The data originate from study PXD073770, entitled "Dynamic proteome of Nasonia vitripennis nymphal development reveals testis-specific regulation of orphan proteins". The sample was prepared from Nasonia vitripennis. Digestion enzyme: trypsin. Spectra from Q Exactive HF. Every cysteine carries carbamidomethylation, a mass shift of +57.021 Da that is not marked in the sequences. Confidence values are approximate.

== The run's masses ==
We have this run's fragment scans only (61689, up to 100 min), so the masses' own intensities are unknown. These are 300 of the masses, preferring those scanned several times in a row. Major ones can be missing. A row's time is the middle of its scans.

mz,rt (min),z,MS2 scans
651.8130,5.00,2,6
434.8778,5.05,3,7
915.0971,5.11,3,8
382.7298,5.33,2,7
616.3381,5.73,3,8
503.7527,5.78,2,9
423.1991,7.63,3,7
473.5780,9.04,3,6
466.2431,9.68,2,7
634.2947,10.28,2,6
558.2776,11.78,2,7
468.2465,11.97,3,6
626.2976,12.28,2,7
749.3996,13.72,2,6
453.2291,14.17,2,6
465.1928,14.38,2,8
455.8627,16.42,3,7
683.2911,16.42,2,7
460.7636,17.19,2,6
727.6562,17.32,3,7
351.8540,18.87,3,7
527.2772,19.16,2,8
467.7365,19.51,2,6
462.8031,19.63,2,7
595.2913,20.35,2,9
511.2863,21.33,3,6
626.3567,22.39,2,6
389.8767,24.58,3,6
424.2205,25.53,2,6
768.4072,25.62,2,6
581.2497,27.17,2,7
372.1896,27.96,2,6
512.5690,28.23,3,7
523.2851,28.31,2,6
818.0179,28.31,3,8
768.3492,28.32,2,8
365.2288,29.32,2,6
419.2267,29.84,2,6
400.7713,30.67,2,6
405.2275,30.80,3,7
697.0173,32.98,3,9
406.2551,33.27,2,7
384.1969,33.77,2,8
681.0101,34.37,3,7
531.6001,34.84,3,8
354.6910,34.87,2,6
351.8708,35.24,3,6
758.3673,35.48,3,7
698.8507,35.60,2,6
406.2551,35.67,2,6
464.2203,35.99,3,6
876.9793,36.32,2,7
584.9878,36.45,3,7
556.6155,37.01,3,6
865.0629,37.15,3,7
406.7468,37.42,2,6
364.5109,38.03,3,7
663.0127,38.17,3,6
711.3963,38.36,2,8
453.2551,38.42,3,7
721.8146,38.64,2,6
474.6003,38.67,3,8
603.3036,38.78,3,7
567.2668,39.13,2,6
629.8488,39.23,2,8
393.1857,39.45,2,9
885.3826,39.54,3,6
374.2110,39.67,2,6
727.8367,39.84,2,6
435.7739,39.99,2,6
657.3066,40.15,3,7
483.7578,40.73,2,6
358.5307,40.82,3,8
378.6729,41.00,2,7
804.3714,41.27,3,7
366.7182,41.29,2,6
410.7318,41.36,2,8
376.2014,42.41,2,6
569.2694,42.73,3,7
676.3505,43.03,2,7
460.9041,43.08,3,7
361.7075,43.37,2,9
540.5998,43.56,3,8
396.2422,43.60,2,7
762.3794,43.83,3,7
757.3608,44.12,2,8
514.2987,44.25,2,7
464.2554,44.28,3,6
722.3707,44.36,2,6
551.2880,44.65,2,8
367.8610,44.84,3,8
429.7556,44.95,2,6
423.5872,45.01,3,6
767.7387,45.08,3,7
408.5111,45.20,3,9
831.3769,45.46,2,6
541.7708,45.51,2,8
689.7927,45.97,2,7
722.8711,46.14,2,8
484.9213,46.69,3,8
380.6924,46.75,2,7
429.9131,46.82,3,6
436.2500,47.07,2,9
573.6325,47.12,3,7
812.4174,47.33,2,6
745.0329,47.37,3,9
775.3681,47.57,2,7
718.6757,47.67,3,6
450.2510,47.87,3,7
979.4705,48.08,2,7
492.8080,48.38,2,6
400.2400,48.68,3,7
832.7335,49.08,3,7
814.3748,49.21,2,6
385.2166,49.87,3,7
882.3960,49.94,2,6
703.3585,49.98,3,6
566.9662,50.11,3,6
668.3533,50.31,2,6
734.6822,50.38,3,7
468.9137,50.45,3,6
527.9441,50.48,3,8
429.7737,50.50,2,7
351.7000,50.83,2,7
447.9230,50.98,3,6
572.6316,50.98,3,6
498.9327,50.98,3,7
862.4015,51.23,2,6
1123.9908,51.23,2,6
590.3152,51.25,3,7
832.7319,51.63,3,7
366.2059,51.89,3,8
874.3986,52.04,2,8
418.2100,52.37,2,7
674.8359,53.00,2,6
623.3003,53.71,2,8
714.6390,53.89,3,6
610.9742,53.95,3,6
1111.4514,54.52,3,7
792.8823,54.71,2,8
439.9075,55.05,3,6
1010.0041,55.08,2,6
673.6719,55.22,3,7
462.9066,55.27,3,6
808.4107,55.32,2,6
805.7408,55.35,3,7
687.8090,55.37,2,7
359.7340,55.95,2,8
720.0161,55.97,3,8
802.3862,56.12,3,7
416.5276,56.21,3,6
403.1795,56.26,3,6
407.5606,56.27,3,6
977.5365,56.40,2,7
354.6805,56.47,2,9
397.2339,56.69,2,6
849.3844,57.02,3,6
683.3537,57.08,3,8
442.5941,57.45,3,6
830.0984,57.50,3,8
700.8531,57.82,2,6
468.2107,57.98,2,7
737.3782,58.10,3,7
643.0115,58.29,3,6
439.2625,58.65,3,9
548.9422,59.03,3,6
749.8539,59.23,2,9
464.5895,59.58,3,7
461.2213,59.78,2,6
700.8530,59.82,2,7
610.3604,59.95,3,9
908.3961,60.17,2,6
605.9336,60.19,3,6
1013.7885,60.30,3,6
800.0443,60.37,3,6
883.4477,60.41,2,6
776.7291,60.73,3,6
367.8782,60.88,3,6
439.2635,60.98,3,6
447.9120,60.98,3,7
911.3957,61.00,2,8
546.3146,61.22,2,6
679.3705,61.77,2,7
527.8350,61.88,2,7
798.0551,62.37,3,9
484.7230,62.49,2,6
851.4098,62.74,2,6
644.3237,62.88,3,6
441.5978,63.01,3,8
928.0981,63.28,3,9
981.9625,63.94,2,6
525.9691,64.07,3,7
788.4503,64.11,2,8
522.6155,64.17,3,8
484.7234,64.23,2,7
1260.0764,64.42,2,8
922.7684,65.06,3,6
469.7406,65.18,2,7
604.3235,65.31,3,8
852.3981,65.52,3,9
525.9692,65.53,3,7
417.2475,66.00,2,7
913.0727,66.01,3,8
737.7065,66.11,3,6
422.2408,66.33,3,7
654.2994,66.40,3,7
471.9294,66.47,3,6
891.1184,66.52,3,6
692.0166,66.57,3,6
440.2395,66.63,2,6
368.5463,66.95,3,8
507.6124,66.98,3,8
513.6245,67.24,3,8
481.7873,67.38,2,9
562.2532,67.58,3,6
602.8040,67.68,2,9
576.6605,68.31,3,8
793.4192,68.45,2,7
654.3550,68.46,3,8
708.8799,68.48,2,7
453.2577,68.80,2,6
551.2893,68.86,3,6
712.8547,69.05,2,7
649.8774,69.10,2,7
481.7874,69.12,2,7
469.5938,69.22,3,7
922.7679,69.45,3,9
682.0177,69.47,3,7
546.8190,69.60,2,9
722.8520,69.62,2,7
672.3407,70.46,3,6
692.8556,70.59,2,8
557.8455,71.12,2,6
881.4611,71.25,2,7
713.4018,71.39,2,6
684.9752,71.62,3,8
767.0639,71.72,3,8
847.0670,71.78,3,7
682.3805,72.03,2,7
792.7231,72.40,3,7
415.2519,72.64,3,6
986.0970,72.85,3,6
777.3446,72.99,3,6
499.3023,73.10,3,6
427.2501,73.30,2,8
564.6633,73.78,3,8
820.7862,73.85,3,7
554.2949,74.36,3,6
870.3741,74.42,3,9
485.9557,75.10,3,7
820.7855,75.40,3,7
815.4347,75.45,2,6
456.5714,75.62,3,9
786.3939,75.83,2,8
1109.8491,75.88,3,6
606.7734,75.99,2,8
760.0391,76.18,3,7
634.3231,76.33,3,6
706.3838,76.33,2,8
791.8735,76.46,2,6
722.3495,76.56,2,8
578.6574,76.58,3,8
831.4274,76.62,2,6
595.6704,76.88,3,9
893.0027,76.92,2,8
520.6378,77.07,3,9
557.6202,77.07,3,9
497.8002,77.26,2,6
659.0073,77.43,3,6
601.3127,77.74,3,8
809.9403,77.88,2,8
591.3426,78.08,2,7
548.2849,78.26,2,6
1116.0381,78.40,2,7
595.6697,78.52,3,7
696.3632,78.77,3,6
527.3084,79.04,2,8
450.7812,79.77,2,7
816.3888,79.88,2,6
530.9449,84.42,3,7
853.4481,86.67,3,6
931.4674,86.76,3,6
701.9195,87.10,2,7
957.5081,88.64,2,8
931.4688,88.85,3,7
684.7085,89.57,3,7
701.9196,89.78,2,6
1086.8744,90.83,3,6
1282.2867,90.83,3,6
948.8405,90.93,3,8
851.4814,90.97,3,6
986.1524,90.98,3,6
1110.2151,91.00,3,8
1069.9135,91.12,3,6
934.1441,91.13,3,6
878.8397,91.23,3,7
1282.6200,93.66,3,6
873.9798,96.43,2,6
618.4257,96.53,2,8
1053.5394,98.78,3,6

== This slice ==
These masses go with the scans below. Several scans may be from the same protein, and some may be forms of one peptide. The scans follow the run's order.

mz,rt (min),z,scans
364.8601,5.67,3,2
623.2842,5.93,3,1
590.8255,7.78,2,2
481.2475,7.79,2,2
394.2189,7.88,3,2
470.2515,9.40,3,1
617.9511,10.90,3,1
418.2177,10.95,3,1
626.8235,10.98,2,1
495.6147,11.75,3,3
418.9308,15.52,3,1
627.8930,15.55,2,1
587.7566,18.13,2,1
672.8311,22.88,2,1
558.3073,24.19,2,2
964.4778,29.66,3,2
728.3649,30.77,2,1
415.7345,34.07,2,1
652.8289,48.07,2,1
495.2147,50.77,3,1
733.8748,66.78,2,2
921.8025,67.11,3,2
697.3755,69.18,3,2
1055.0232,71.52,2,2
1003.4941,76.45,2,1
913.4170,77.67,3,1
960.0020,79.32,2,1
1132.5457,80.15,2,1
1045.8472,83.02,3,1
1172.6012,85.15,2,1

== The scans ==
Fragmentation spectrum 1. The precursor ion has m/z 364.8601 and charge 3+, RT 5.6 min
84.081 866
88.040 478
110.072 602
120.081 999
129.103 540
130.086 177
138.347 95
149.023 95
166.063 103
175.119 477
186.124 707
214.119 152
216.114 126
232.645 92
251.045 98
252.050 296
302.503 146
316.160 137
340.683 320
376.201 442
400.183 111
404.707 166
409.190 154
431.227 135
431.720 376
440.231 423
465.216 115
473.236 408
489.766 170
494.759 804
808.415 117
Ions assigned:
y1 175.12
y5^2+ 340.68
y6^2+ 376.20
y7^2+ 440.23
y8^2+ 489.77
b2 214.12
y7-H2O^2+ 431.23
y7-NH3^2+ 431.72
a2 186.12
imm. D 88.04
imm. H 110.07
Putative peptide: NVQAPHRDR
Match confidence: secure, 99%
Source protein: Uncharacterized protein (100121988, A0A7M7ISY5)

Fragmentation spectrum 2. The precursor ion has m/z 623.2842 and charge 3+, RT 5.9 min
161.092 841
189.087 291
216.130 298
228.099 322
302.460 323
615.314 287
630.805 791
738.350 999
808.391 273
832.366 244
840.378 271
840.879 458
Ions assigned:
y10^2+ 630.81
y12^2+ 738.35
y14^2+ 840.38
b2 189.09
b3-H2O 228.10
a2 161.09
y14^2+ 13C 840.88
Putative peptide: TSGM[+15.9949]SQYSEGKQQQHR
Match confidence: uncertain, 60%
Close rivals: something else [uncertain, 40%]
Source protein: Uncharacterized protein (100121988, A0A7M7ISY5), if the peptide is right

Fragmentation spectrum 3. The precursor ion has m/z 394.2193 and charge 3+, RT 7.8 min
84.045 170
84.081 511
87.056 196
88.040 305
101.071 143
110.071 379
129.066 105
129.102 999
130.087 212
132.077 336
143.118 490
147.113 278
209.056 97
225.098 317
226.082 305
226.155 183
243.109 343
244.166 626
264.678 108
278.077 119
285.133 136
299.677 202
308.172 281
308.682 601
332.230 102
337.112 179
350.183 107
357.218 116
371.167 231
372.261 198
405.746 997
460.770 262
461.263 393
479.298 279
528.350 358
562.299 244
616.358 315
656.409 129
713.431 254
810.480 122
Ions assigned:
y1 147.11
y2 244.17
y3 372.26
y5 528.35
y5^2+ 264.68
y7 656.41
y8 713.43
y8^2+ 357.22
y9 810.48
y9^2+ 405.75
b2 243.11
b3 371.17
y1-H2O 129.10
y1-NH3 130.09
y2-H2O 226.16
y10-NH3^2+ 461.26
b2-H2O 225.10
b2-NH3 226.08
a1 87.06
GA internal 129.07
imm. Q-NH3 84.05
imm. K-NH3 84.08
imm. Q 101.07
Putative peptide: NQQPGGAGVKPK
Match confidence: secure, 99%
Source protein: Uncharacterized protein (100121988, A0A7M7ISY5)
Looks chimeric with: AVHFGKK (2+), giving b3 308.17, y3 332.23, y4 479.30, y5 616.36

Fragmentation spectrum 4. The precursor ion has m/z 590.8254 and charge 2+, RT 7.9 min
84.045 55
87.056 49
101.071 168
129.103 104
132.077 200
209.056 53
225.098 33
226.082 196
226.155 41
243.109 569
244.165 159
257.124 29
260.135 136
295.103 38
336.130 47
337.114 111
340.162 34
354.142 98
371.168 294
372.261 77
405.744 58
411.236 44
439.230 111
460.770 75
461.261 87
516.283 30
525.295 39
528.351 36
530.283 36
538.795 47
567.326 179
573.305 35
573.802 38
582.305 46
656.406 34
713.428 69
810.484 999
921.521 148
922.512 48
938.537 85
Same neutral mass as scan 3, in a different charge state and at about the same time. Recurring here: that scan's b3, y2, y3, y5, y7, y8, y9 and y9^2+.
Ions assigned:
y2 244.17
y3 372.26
y5 528.35
y7 656.41
y8 713.43
y9 810.48
y9^2+ 405.74
y10 938.54
b2 243.11
b3 371.17
y1-H2O 129.10
y2-H2O 226.16
y10-NH3 921.52
y10-NH3^2+ 461.26
y11-NH3^2+ 525.30
b2-H2O 225.10
b2-NH3 226.08
b3-NH3 354.14
a1 87.06
precursor-NH3^2+ 582.31
QQ internal 257.12
QPGG internal 340.16
PGGAGV internal 439.23
imm. Q-NH3 84.05
imm. Q 101.07
Putative peptide: NQQPGGAGVKPK
Match confidence: secure, 99%
Source protein: Uncharacterized protein (100121988, A0A7M7ISY5)

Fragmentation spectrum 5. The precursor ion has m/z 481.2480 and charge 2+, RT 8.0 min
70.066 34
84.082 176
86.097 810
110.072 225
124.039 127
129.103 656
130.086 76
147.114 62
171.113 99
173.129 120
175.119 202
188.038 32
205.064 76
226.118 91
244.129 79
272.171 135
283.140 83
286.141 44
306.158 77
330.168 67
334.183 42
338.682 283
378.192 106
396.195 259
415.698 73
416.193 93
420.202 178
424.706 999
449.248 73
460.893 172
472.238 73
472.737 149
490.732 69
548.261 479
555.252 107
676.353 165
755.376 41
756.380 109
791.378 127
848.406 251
Ions assigned:
y1 175.12
y2 306.16
y3 420.20
y4 548.26
y5 676.35
y5^2+ 338.68
y6 791.38
y6^2+ 396.20
y7 848.41
y7^2+ 424.71
b2 171.11
b3 286.14
y5-NH3^2+ 330.17
y7-H2O^2+ 415.70
y7-NH3^2+ 416.19
precursor-H2O^2+ 472.24
precursor-NH3^2+ 472.74
DK internal 244.13
imm. K-NH3 84.08
imm. L/I 86.10
Putative peptide: IGDKQNMR
Match confidence: secure, 99%
Source protein: Uncharacterized protein (100121988, A0A7M7ISY5)

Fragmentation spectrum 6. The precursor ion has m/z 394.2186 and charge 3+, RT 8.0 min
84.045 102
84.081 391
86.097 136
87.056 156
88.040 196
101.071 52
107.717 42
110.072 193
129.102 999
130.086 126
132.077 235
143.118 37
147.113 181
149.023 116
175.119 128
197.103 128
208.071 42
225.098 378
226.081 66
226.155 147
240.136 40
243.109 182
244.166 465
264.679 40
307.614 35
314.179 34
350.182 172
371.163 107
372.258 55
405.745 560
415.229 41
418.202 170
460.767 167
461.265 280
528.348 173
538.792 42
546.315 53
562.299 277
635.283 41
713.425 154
The same precursor as scan 3 and at about the same time. Shared peaks include scan 3's b3, y1, y2, y3, y5, y5^2+, y8 and y9^2+.
Ions assigned:
y1 147.11
y2 244.17
y3 372.26
y5 528.35
y5^2+ 264.68
y8 713.43
y9^2+ 405.75
b2 243.11
b3 371.16
y1-H2O 129.10
y1-NH3 130.09
y2-H2O 226.16
y10-NH3^2+ 461.27
b2-H2O 225.10
b2-NH3 226.08
b7-H2O 635.28
a1 87.06
imm. Q-NH3 84.05
imm. K-NH3 84.08
imm. Q 101.07
Putative peptide: NQQPGGAGVKPK
Match confidence: secure, 99%
Source protein: Uncharacterized protein (100121988, A0A7M7ISY5)

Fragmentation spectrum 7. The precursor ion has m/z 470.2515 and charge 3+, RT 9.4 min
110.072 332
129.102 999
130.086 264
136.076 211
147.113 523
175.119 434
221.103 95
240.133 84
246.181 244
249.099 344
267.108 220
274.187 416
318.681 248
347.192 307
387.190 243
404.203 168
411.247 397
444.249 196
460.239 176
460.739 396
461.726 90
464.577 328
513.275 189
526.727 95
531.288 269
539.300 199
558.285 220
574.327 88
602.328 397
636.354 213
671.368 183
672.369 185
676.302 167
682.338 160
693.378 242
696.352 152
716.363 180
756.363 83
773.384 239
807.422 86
Ions assigned:
y1 175.12
y2 274.19
y3 411.25
y4 539.30
y5 636.35
y5^2+ 318.68
y6 693.38
y6^2+ 347.19
y7 807.42
b4 444.25
b5 531.29
b6 602.33
b7 716.36
b8 773.38
b5-H2O 513.28
b8-NH3 756.36
a6 574.33
precursor-NH3^3+ 464.58
imm. H 110.07
Putative peptide: RISSSANGPQHVR
Match confidence: secure, 99%
Source protein: Serpin domain-containing protein (A0A7M7QHV4)

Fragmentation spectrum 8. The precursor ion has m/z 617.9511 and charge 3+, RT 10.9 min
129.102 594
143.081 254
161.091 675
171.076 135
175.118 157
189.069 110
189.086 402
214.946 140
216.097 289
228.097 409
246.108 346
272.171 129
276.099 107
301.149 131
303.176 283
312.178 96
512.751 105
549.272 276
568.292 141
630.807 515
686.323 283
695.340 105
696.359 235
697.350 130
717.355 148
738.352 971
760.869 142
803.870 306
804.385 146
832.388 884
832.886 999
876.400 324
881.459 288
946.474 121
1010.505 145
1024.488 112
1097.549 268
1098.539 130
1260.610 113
Ions assigned:
y1 175.12
y2 312.18
y4 568.29
y5 696.36
y7 881.46
y8 1010.51
y9 1097.55
y9^2+ 549.27
y10 1260.61
y10^2+ 630.81
y12^2+ 738.35
y13^2+ 803.87
y14^2+ 832.39
b2 189.09
b3 246.11
y11-NH3^2+ 686.32
b2-H2O 171.08
b3-H2O 228.10
a2 161.09
GM internal 189.07
SQ internal 216.10
SGM internal 276.10
y14^2+ 13C 832.89
Putative peptide: TSGMSQYSEGKQQQHR
Match confidence: secure, 99%
Source protein: Uncharacterized protein (100121988, A0A7M7ISY5)

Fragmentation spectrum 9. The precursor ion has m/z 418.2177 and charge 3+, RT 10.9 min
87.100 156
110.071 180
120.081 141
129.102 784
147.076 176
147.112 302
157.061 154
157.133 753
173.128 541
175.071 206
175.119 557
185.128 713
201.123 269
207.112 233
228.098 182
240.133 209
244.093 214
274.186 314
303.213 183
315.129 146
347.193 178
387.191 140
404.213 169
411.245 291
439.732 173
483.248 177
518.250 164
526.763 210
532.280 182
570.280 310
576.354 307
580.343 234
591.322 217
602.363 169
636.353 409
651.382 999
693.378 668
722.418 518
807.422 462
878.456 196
Compared with scan 7, this peptide measures about 156.10 Da lighter. Recurring here: scan 7's y1, y2, y3, y5, y6, y6^2+ and y7.
Ions assigned:
y1 175.12
y2 274.19
y3 411.25
y5 636.35
y6 693.38
y6^2+ 347.19
y7 807.42
y7^2+ 404.21
y8 878.46
y8^2+ 439.73
y9^2+ 483.25
y10^2+ 526.76
y11^2+ 570.28
b2 201.12
y10-NH3^2+ 518.25
a2 173.13
SS-CO internal 147.08
SS-H2O internal 157.06
SS internal 175.07
imm. H 110.07
Putative peptide: ISSSANGPQHVR
Match confidence: secure, 99%
Source protein: Serpin domain-containing protein (A0A7M7QHV4)

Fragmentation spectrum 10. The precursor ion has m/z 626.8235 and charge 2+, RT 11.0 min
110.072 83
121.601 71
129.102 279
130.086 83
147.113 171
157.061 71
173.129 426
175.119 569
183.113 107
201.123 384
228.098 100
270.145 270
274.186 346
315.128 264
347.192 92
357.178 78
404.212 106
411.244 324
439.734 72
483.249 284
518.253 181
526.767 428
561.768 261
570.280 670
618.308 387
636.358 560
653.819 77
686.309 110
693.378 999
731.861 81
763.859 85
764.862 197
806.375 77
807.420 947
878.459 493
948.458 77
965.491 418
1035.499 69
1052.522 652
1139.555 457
Same neutral mass as scan 9, in a different charge state and at about the same time. Recurring here: that scan's y6^2+, y7, y7^2+, y8, y8^2+, y9^2+, y10^2+ and y11^2+.
Ions assigned:
y1 175.12
y2 274.19
y3 411.24
y5 636.36
y6 693.38
y6^2+ 347.19
y7 807.42
y7^2+ 404.21
y8 878.46
y8^2+ 439.73
y9 965.49
y9^2+ 483.25
y10 1052.52
y10^2+ 526.77
y11 1139.56
y11^2+ 570.28
b2 201.12
y9-NH3 948.46
y10-NH3 1035.50
y10-NH3^2+ 518.25
y11-NH3^2+ 561.77
b2-H2O 183.11
b3-H2O 270.15
b4-H2O 357.18
a2 173.13
precursor-NH3^2+ 618.31
imm. H 110.07
Putative peptide: ISSSANGPQHVR
Match confidence: secure, 99%
Source protein: Serpin domain-containing protein (A0A7M7QHV4)

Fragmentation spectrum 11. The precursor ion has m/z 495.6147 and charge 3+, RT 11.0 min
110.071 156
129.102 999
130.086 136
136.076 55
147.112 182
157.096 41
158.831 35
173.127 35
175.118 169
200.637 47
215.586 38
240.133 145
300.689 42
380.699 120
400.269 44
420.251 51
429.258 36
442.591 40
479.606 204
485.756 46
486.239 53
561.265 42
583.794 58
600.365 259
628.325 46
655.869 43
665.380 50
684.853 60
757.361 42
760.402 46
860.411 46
Ions assigned:
y1 147.11
y5 600.37
y5^2+ 300.69
y7^2+ 429.26
b2 157.10
b6 628.33
b7 757.36
y1-NH3 130.09
y7-H2O^2+ 420.25
y11-H2O^2+ 655.87
a2 129.10
Putative peptide: GVEKVDEKPEVKK
Match confidence: probable, 90%
Source protein: Serpin domain-containing protein (A0A7M7QHV4)

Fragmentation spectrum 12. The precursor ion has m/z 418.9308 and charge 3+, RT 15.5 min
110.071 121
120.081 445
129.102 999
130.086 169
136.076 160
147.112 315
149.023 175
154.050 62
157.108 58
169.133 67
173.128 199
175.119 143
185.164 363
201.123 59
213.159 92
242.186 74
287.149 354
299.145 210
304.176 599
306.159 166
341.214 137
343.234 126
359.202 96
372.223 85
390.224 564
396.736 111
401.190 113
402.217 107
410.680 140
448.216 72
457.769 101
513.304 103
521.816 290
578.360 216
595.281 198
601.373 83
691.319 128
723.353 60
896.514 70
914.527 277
Ions assigned:
y1 147.11
y3 343.23
y8 914.53
y8^2+ 457.77
y9^2+ 521.82
y10^2+ 578.36
b2 213.16
y1-H2O 129.10
y1-NH3 130.09
y6-NH3^2+ 341.21
y8-H2O 896.51
y9-NH3^2+ 513.30
a2 185.16
Putative peptide: VLKSELNKPVK
Match confidence: secure, 99%
Source protein: Serpin domain-containing protein (A0A7M7QHV4)

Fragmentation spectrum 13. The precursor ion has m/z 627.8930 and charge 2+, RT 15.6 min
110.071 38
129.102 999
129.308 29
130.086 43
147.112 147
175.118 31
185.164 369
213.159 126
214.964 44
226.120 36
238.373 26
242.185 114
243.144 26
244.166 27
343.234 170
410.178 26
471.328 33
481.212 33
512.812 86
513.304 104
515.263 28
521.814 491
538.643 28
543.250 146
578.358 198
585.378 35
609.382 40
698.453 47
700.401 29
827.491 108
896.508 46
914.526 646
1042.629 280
The same neutral mass as scan 12, at another charge and at about the same time. Shared peaks include that scan's b2, y1, y3, y8, y9^2+ and y10^2+.
Ions assigned:
y1 147.11
y3 343.23
y4 471.33
y6 698.45
y7 827.49
y8 914.53
y9 1042.63
y9^2+ 521.81
y10^2+ 578.36
b2 213.16
y1-H2O 129.10
y1-NH3 130.09
y9-H2O^2+ 512.81
y9-NH3^2+ 513.30
a2 185.16
LK internal 242.19
NK internal 243.14
Putative peptide: VLKSELNKPVK
Match confidence: secure, 99%
Source protein: Serpin domain-containing protein (A0A7M7QHV4)

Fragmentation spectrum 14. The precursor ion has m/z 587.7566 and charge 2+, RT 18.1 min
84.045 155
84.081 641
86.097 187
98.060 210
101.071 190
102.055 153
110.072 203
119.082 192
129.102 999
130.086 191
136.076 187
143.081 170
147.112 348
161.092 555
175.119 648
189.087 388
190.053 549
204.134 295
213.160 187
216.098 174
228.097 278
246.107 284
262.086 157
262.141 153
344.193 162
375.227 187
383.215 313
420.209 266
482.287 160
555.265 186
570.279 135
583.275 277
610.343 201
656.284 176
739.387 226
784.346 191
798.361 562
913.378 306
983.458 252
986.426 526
Relative to scan 8, the neutral mass is about 677.33 Da lighter. Recurring here: that scan's b2 and b3. Moved by the same mass: that scan's y9 to 420.21 (y4 here), y10 to 583.28 (y5 here).
Ions assigned:
y1 147.11
y2 204.13
y4 420.21
y5 583.28
y7 798.36
y9 986.43
b2 189.09
b3 246.11
y1-H2O 129.10
y1-NH3 130.09
b3-H2O 228.10
a2 161.09
imm. E-H2O 84.05
imm. K-NH3 84.08
imm. Q 101.07
imm. E 102.06
imm. Y 136.08
Putative peptide: TSGMSQYSEGK
Match confidence: secure, 99%
Source protein: Uncharacterized protein (100121988, A0A7M7ISY5)

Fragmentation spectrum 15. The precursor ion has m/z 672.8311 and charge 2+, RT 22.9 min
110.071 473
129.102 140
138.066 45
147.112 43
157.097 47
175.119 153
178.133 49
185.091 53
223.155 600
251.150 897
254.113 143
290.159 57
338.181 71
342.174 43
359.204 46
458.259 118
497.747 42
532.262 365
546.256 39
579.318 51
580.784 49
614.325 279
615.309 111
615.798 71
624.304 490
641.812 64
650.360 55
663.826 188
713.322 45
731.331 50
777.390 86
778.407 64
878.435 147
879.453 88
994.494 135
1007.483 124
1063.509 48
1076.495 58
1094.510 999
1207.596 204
Ions assigned:
y1 175.12
y3 359.20
y6 614.33
y7 777.39
y8 878.44
y9 1007.48
y10 1094.51
y11 1207.60
b2 251.15
b3 338.18
b6 731.33
y3-NH3 342.17
y10-H2O 1076.50
b6-H2O 713.32
a2 223.16
precursor-H2O^2+ 663.83
PS-CO internal 157.10
PS internal 185.09
imm. H 110.07
Putative peptide: HLSETYPGTPSR
Match confidence: secure, 99%
Source protein: Serpin domain-containing protein (A0A7M7QHV4)

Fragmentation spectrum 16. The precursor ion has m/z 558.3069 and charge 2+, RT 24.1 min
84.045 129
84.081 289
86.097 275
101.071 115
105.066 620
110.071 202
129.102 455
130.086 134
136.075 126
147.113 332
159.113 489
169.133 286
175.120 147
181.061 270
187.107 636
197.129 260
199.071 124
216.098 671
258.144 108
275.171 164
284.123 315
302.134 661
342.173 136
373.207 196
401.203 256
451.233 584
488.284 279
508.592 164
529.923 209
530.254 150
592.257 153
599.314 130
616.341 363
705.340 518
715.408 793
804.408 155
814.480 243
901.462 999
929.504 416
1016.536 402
Ions assigned:
y1 147.11
y2 275.17
y4 488.28
y5 616.34
y6 715.41
y7 814.48
y8 929.50
y9 1016.54
b2 187.11
b3 302.13
b4 401.20
y1-H2O 129.10
y1-NH3 130.09
y2-NH3 258.14
y5-NH3 599.31
b3-H2O 284.12
a2 159.11
a4 373.21
imm. Q-NH3 84.05
imm. K-NH3 84.08
imm. Q 101.07
Putative peptide: VSDVVQNVQK
Match confidence: secure, 99%
Source protein: Serpin domain-containing protein (A0A7M7QHV4)
Looks chimeric with: SQPVLDDASGK (2+), giving b2 216.10, y6 592.26, y7 705.34, y8 804.41, y9 901.46

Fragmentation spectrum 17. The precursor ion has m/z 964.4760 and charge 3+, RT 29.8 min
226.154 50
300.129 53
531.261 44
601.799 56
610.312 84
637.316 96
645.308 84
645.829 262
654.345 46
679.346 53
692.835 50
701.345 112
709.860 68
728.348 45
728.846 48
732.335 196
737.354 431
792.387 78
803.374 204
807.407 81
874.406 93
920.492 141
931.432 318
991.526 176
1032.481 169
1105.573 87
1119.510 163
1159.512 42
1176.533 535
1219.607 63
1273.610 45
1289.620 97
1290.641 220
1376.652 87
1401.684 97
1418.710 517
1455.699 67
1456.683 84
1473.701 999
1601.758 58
Ions assigned:
y4 531.26
y5 645.31
y6 732.34
y7 803.37
y8 874.41
y9 931.43
y10 1032.48
y11 1119.51
y12 1176.53
y13 1289.62
y14 1376.65
y15 1473.70
y15^2+ 737.35
y16 1601.76
b2 226.15
b6 679.35
b7 807.41
b8 920.49
b9 991.53
b10 1105.57
b11 1219.61
b11^2+ 610.31
b12 1290.64
b12^2+ 645.83
b13 1418.71
b13^2+ 709.86
y12-NH3 1159.51
y15-H2O 1455.70
y15-NH3 1456.68
y15-H2O^2+ 728.35
y15-NH3^2+ 728.85
y16-H2O^2+ 792.39
b11-NH3^2+ 601.80
b12-NH3 1273.61
b12-NH3^2+ 637.32
b13-NH3 1401.68
b13-NH3^2+ 701.35
ANN internal 300.13
Putative peptide: KPNPNQQLANNAQPSLGSTGAASNQNNR
Match confidence: secure, 99%
Source protein: Uncharacterized protein (100121988, A0A7M7ISY5)

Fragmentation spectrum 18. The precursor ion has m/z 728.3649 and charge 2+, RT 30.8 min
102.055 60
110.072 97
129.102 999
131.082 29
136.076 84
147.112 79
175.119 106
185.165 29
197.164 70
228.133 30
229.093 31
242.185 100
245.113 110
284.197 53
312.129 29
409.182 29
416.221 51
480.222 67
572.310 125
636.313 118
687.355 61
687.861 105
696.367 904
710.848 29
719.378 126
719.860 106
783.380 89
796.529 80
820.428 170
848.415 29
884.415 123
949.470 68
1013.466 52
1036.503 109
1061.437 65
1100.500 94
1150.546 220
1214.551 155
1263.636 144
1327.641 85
Ions assigned:
y1 175.12
y3 409.18
y4 480.22
y6 636.31
y7 783.38
y8 884.42
y9 1013.47
y10 1100.50
y11 1214.55
y12 1327.64
b2 242.19
b5 572.31
b7 820.43
y4-CH4SO 416.22
y7-CH4SO 719.38
y9-CH4SO 949.47
y10-CH4SO 1036.50
y11-CH4SO 1150.55
y12-CH4SO 1263.64
precursor-CH4SO^2+ 696.37
precursor-NH3^2+ 719.86
GVA internal 228.13
imm. E 102.06
Putative peptide: KLNSETFGVASM[+15.9949]R
Match confidence: secure, 99%
Source protein: Uncharacterized protein (100121988, A0A7M7ISY5)

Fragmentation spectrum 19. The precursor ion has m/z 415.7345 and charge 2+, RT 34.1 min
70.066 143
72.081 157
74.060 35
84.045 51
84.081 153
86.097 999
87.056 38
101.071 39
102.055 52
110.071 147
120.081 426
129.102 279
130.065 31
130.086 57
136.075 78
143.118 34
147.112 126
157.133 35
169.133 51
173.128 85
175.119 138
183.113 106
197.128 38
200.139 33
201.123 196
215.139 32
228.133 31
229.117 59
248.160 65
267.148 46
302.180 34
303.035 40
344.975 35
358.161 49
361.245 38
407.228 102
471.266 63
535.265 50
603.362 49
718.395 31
Ions assigned:
y1 147.11
b2 228.13
y1-H2O 129.10
y1-NH3 130.09
a2 200.14
precursor-NH3^2+ 407.23
DIE internal 358.16
imm. V 72.08
imm. E-H2O 84.05
imm. K-NH3 84.08
imm. L/I 86.10
imm. N 87.06
imm. E 102.06
Putative peptide: INVDIEK
Match confidence: favoured, 65%
Close rivals: something else [outside chance, 35%]
Source protein: Serpin domain-containing protein (A0A7M7QHV4), if the peptide is right

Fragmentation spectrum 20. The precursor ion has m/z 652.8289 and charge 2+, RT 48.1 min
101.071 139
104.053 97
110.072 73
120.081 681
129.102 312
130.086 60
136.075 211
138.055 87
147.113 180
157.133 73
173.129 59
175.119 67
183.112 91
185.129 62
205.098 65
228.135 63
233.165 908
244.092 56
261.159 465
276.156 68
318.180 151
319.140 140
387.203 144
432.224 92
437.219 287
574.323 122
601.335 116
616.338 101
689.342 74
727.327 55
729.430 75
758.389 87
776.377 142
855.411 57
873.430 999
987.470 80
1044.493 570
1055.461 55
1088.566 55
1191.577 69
Ions assigned:
y1 147.11
y2 276.16
y5 574.32
y6 689.34
y7 776.38
y8 873.43
y8^2+ 437.22
y9 987.47
y10 1044.49
y11 1191.58
b2 261.16
b3 318.18
b4 432.22
y1-H2O 129.10
y1-NH3 130.09
y8-H2O 855.41
a2 233.17
AL-CO internal 157.13
AL internal 185.13
FG internal 205.10
FGN internal 319.14
imm. F 120.08
Putative peptide: LFGNPSDNALEK
Match confidence: secure, 99%
Source protein: Serpin domain-containing protein (A0A7M7QHV4)

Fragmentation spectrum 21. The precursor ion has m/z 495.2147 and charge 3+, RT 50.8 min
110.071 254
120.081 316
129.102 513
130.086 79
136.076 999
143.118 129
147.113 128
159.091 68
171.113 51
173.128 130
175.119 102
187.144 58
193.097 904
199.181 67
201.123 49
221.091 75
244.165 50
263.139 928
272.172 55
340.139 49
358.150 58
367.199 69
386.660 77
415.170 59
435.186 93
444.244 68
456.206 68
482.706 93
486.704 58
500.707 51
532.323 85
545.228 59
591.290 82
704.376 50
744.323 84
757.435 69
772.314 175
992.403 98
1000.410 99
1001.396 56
Ions assigned:
y1 147.11
y7^2+ 435.19
y1-H2O 129.10
y1-NH3 130.09
imm. H 110.07
imm. F 120.08
Putative peptide: KHDSFTTDEEM[+15.9949]K
Match confidence: uncertain, 50%
Close rivals: something else [uncertain, 50%]
Source protein: Elongator complex protein 4 (A0A7M7Q702), if the peptide is right

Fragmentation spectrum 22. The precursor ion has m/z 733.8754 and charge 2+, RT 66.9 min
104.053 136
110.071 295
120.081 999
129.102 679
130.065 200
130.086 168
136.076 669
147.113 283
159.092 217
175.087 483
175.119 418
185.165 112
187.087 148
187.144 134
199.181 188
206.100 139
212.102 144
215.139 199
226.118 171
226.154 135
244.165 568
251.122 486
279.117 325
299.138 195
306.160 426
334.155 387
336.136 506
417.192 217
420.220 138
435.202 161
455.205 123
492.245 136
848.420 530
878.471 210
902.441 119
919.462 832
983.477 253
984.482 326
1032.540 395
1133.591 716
Ions assigned:
y1 175.12
y4 420.22
y8 848.42
y9 919.46
y10 1032.54
y11 1133.59
b2 334.16
b3 435.20
b3-H2O 417.19
a2 306.16
TL-CO internal 187.14
TL internal 215.14
imm. F 120.08
imm. W 159.09
Putative peptide: FWTLANSNLSSAR
Match confidence: secure, 99%
Source protein: Serpin domain-containing protein (A0A7M7QHV4)

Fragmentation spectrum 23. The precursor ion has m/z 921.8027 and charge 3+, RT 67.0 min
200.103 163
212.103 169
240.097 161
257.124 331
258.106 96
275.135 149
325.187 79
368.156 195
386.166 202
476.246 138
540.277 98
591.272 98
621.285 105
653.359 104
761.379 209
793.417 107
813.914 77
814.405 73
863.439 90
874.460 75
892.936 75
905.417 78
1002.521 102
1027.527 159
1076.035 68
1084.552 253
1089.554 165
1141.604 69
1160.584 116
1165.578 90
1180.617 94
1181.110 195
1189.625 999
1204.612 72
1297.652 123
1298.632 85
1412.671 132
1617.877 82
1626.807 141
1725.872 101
Ions assigned:
y4 476.25
y5 591.27
y7 761.38
y8 874.46
y10 1002.52
y11 1089.55
y12 1160.58
y13 1297.65
y14 1412.67
y16 1626.81
y16^2+ 813.91
y17 1725.87
y17^2+ 863.44
y20^2+ 1027.53
y21^2+ 1084.55
y23^2+ 1189.63
b3 258.11
b4 386.17
y21-NH3^2+ 1076.04
y23-H2O^2+ 1180.62
y23-NH3^2+ 1181.11
b3-H2O 240.10
b4-H2O 368.16
AQ internal 200.10
GAQ internal 257.12
PIN internal 325.19
PINSQ internal 540.28
PINSQI internal 653.36
Putative peptide: EGAQPINSQIVTLDHASGAIGLDQSNK
Match confidence: secure, 99%
Source protein: Serpin domain-containing protein (A0A7M7QHV4)

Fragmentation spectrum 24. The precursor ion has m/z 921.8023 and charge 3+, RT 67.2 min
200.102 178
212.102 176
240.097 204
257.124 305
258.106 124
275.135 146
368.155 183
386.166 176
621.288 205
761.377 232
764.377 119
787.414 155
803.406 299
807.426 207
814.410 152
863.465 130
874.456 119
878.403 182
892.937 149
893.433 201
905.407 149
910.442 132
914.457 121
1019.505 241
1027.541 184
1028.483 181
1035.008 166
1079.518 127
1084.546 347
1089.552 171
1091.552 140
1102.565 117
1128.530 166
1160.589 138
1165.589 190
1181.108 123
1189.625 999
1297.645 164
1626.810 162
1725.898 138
Same precursor as scan 23 and at about the same time. Recurring here: that scan's y11, y12, y13, y16, y17, y20^2+, y21^2+ and y23^2+.
Ions assigned:
y7 761.38
y8 874.46
y11 1089.55
y12 1160.59
y13 1297.65
y16 1626.81
y17 1725.90
y20^2+ 1027.54
y21^2+ 1084.55
y23^2+ 1189.63
b3 258.11
b4 386.17
y23-NH3^2+ 1181.11
b3-H2O 240.10
b4-H2O 368.16
AQ internal 200.10
GAQ internal 257.12
Putative peptide: EGAQPINSQIVTLDHASGAIGLDQSNK
Match confidence: probable, 90%
Source protein: Serpin domain-containing protein (A0A7M7QHV4)

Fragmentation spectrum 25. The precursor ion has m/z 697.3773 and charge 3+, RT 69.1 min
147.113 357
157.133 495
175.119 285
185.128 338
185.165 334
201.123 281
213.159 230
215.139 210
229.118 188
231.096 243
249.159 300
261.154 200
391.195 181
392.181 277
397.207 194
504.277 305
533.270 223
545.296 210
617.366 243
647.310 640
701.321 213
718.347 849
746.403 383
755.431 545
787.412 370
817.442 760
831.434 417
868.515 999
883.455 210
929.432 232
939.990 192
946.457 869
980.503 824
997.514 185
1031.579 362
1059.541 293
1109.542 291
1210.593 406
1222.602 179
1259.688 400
Ions assigned:
y1 147.11
y2 261.15
y5 533.27
y6 647.31
y7 718.35
y8 831.43
y9 946.46
y10 1059.54
y11 1222.60
b5 545.30
b7 755.43
b8 868.52
b9 1031.58
b11 1259.69
y7-NH3 701.32
y9-NH3 929.43
VE-CO internal 201.12
VE internal 229.12
ET internal 231.10
YLD internal 392.18
Putative peptide: SKVETPIIYLDLANSNANK
Match confidence: secure, 99%
Source protein: Serpin domain-containing protein (A0A7M7QHV4)
Looks chimeric with: ALTEYAEIIESR (2+), giving y1 175.12, b2 185.13, y3 391.20, y4 504.28, y5 617.37, y6 746.40, y7 817.44, y8 980.50, y9 1109.54, y10 1210.59

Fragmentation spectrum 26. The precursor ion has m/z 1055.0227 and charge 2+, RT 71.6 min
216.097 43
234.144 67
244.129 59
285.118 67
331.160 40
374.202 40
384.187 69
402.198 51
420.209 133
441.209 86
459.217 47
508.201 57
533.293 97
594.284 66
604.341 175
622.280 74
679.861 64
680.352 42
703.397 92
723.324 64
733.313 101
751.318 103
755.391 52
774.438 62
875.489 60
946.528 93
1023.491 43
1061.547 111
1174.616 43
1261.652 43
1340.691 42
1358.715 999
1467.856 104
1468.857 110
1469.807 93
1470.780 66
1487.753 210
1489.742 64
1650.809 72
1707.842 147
Ions assigned:
y2 234.14
y4 420.21
y5 533.29
y7 703.40
y8 774.44
y9 875.49
y10 946.53
y11 1061.55
y12 1174.62
y13 1261.65
y14 1358.72
y14^2+ 679.86
y15 1487.75
y16 1650.81
y17 1707.84
b3 244.13
b4 331.16
b5 402.20
b6 459.22
b7 622.28
b8 751.32
y14-H2O 1340.69
b5-H2O 384.19
b6-H2O 441.21
b8-H2O 733.31
a5 374.20
a7 594.28
a8 723.32
SAG internal 216.10
Putative peptide: SGVSAGYEPSLDATAVALGESK
Match confidence: secure, 99%
Source protein: Serpin domain-containing protein (A0A7M7QHV4)

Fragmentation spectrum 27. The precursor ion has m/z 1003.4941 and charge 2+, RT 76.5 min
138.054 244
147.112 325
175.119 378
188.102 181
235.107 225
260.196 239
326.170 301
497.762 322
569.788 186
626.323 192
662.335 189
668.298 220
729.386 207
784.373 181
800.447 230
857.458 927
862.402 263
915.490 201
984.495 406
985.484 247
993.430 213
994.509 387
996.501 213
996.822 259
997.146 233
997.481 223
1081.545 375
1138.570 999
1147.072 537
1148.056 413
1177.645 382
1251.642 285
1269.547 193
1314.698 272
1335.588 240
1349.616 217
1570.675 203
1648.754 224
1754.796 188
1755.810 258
Ions assigned: nothing assigned
Putative peptide: unidentified
Some peaks fit a peptide that may have been co-isolated: YAVEETHYVDQIAEVLK (2+), giving y1 147.11, b2 235.11, y2 260.20, b8 993.43, y10 1177.65, y11 1314.70, b11 1335.59, b14 1648.75

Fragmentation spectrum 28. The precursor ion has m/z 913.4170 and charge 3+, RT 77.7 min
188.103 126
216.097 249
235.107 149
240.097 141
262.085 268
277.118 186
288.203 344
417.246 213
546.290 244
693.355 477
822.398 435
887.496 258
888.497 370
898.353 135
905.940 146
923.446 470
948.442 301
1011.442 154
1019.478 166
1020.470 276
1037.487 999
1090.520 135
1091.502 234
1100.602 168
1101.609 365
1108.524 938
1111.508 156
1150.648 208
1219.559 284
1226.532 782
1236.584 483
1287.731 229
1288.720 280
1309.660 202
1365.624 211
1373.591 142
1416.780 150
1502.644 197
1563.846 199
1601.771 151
Ions assigned:
y2 288.20
y3 417.25
y4 546.29
y5 693.36
y6 822.40
y7 923.45
y8 1037.49
y9 1108.52
y10 1236.58
y11 1365.62
b2 216.10
b8 948.44
b9 1111.51
b10 1226.53
b11 1373.59
b12 1502.64
y8-H2O 1019.48
y8-NH3 1020.47
y9-H2O 1090.52
y9-NH3 1091.50
y10-NH3 1219.56
a2 188.10
FE internal 277.12
Putative peptide: NTLKFDNDYDFEQANTEFEELR
Match confidence: probable, 90%
Source protein: Uncharacterized protein (100121988, A0A7M7ISY5)

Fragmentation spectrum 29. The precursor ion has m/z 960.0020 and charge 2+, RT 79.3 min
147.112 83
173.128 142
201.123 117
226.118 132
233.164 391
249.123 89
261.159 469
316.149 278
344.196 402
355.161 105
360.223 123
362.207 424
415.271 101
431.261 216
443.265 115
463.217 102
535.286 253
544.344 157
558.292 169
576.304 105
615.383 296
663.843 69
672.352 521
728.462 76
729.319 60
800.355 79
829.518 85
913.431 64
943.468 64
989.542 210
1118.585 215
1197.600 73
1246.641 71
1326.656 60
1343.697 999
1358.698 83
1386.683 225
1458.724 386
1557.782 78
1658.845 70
Ions assigned:
y1 147.11
y3 360.22
y4 431.26
y5 544.34
y6 615.38
y7 728.46
y8 829.52
y9 989.54
y10 1118.59
y11 1246.64
y12 1343.70
y12^2+ 672.35
y13 1458.72
y14 1557.78
y15 1658.85
b2 261.16
b3 362.21
b5 576.30
y12-NH3^2+ 663.84
b3-H2O 344.20
b4-H2O 443.27
b5-H2O 558.29
b8-NH3 913.43
a2 233.16
TV-CO internal 173.13
TV internal 201.12
PQ internal 226.12
FT internal 249.12
TVD internal 316.15
PQE internal 355.16
FTVD internal 463.22
PQECTI internal 729.32
Putative peptide: LFTVDPQECTIALANVK
Match confidence: secure, 99%
Source protein: Uncharacterized protein (100121988, A0A7M7ISY5)

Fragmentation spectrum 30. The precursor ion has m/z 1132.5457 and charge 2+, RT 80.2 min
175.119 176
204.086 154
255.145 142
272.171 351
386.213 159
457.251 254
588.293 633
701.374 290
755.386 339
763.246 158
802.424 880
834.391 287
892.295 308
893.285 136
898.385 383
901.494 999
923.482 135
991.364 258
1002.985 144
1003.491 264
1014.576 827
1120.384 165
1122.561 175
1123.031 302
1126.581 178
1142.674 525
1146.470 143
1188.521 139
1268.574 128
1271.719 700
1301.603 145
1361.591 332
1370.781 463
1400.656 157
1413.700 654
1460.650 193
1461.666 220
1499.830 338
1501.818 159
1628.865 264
Ions assigned: nothing assigned
Putative peptide: no confident match
Some peaks fit a peptide that may have been co-isolated: AGECSEEEVEKIVTIMANPR (2+), giving y1 175.12, y2 272.17, y3 386.21, y4 457.25, y5 588.29, y6 701.37, y7 802.42, b8 892.30, y8 901.49, b9 991.36, y9 1014.58, y10 1142.67, y11 1271.72, b12 1361.59, y12 1370.78, b13 1460.65, y13 1499.83, y14 1628.87

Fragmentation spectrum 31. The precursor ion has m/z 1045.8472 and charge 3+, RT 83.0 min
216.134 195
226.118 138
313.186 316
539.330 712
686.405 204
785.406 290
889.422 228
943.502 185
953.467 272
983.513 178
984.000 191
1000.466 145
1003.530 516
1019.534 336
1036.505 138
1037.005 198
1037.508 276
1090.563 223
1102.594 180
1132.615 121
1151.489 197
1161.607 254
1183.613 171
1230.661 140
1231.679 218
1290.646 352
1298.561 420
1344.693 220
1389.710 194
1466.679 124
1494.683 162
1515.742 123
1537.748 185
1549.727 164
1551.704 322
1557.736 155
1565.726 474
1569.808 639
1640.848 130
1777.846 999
Ions assigned:
y7 1003.53
y8 1102.59
y9 1230.66
y10 1344.69
y12 1569.81
y12^2+ 785.41
y13 1640.85
b10 1151.49
b11 1298.56
b13 1494.68
b14 1565.73
y16-H2O^2+ 983.51
y16-NH3^2+ 984.00
y25-NH3^2+ 1515.74
Putative peptide: SFGTEDRETQFPVAPQNQVYEYILFR with an M+1 precursor
Match confidence: probable, 90%
Source protein: Uncharacterized protein (100121988, A0A7M7ISY5)

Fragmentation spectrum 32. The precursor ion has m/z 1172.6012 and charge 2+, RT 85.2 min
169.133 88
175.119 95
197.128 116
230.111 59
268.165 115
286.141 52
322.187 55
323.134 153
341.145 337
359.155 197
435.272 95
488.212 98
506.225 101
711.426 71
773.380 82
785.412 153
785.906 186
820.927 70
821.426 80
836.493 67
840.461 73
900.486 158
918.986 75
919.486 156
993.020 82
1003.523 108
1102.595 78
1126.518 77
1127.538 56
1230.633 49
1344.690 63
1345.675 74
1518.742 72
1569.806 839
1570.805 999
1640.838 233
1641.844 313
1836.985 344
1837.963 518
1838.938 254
Ions assigned:
y1 175.12
y2 322.19
y3 435.27
y5 711.43
y6 840.46
y7 1003.52
y8 1102.60
y10 1344.69
y12 1569.81
y12^2+ 785.41
y13 1640.84
y13^2+ 820.93
y15 1836.99
y15^2+ 918.99
b3 359.16
b4 506.23
b7 773.38
b3-H2O 341.15
b4-H2O 488.21
PV-CO internal 169.13
PV internal 197.13
TQ internal 230.11
PVA internal 268.17
y13^2+ 13C 821.43
y15^2+ 13C 919.49
y12 13C 1570.81
y13 13C 1641.84
Putative peptide: ETQFPVAPQNQVYEYILFR with an M+2 precursor
Match confidence: secure, 98%
Source protein: Uncharacterized protein (100121988, A0A7M7ISY5)

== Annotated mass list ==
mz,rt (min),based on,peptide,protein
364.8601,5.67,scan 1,NVQAPHRDR,Uncharacterized protein (A0A7M7ISY5)
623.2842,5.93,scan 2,TSGM[+15.9949]SQYSEGKQQQHR (uncertain),"Uncharacterized protein (A0A7M7ISY5), if the peptide is right"
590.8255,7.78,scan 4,NQQPGGAGVKPK,Uncharacterized protein (A0A7M7ISY5)
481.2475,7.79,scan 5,IGDKQNMR,Uncharacterized protein (A0A7M7ISY5)
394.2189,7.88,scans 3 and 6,NQQPGGAGVKPK,Uncharacterized protein (A0A7M7ISY5)
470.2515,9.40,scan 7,RISSSANGPQHVR,Serpin domain-containing protein (A0A7M7QHV4)
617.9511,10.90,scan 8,TSGMSQYSEGKQQQHR,Uncharacterized protein (A0A7M7ISY5)
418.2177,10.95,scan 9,ISSSANGPQHVR,Serpin domain-containing protein (A0A7M7QHV4)
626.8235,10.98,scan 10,ISSSANGPQHVR,Serpin domain-containing protein (A0A7M7QHV4)
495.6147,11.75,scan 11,GVEKVDEKPEVKK,Serpin domain-containing protein (A0A7M7QHV4)
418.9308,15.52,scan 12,VLKSELNKPVK,Serpin domain-containing protein (A0A7M7QHV4)
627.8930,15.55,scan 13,VLKSELNKPVK,Serpin domain-containing protein (A0A7M7QHV4)
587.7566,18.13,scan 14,TSGMSQYSEGK,Uncharacterized protein (A0A7M7ISY5)
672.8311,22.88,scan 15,HLSETYPGTPSR,Serpin domain-containing protein (A0A7M7QHV4)
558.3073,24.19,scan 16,VSDVVQNVQK,Serpin domain-containing protein (A0A7M7QHV4)
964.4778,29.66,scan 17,KPNPNQQLANNAQPSLGSTGAASNQNNR,Uncharacterized protein (A0A7M7ISY5)
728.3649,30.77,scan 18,KLNSETFGVASM[+15.9949]R,Uncharacterized protein (A0A7M7ISY5)
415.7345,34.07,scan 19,INVDIEK (uncertain),"Serpin domain-containing protein (A0A7M7QHV4), if the peptide is right"
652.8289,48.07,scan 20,LFGNPSDNALEK,Serpin domain-containing protein (A0A7M7QHV4)
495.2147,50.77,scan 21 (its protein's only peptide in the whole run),KHDSFTTDEEM[+15.9949]K (only a guess),"Elongator complex protein 4 (A0A7M7Q702), if the peptide is right (rests on one peptide)"
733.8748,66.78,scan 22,FWTLANSNLSSAR,Serpin domain-containing protein (A0A7M7QHV4)
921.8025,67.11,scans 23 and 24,EGAQPINSQIVTLDHASGAIGLDQSNK,Serpin domain-containing protein (A0A7M7QHV4)
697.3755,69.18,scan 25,SKVETPIIYLDLANSNANK,Serpin domain-containing protein (A0A7M7QHV4)
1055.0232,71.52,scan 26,SGVSAGYEPSLDATAVALGESK,Serpin domain-containing protein (A0A7M7QHV4)
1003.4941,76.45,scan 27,unlabelled,-
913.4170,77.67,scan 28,NTLKFDNDYDFEQANTEFEELR,Uncharacterized protein (A0A7M7ISY5)
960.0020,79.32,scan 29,LFTVDPQECTIALANVK,Uncharacterized protein (A0A7M7ISY5)
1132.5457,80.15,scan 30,unlabelled,-
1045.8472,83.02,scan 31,SFGTEDRETQFPVAPQNQVYEYILFR with an M+1 precursor,Uncharacterized protein (A0A7M7ISY5)
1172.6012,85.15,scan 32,ETQFPVAPQNQVYEYILFR with an M+2 precursor,Uncharacterized protein (A0A7M7ISY5)

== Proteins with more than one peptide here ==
- Scans 1, 3, 4, 5, 6, 8, 14, 17, 18, 28, 29, 31 and 32: 11 peptides of Uncharacterized protein (100121988, A0A7M7ISY5). These scans cover residues 26-68, 235-251, 259-274, 346-379, 451-463 and 508-535 of its 570 residues. Scan 2 may belong here too.
- Scans 7, 9, 10, 11, 12, 13, 15, 16, 20, 22, 23, 24, 25 and 26: 11 peptides of Serpin domain-containing protein (A0A7M7QHV4). These scans cover residues 55-67, 140-160, 1336-1354, 1799-1811, 1819-1845, 1865-1877, 2065-2086, 2115-2126 and 2204-2215 of its 2337 residues. Scan 19 may belong here too.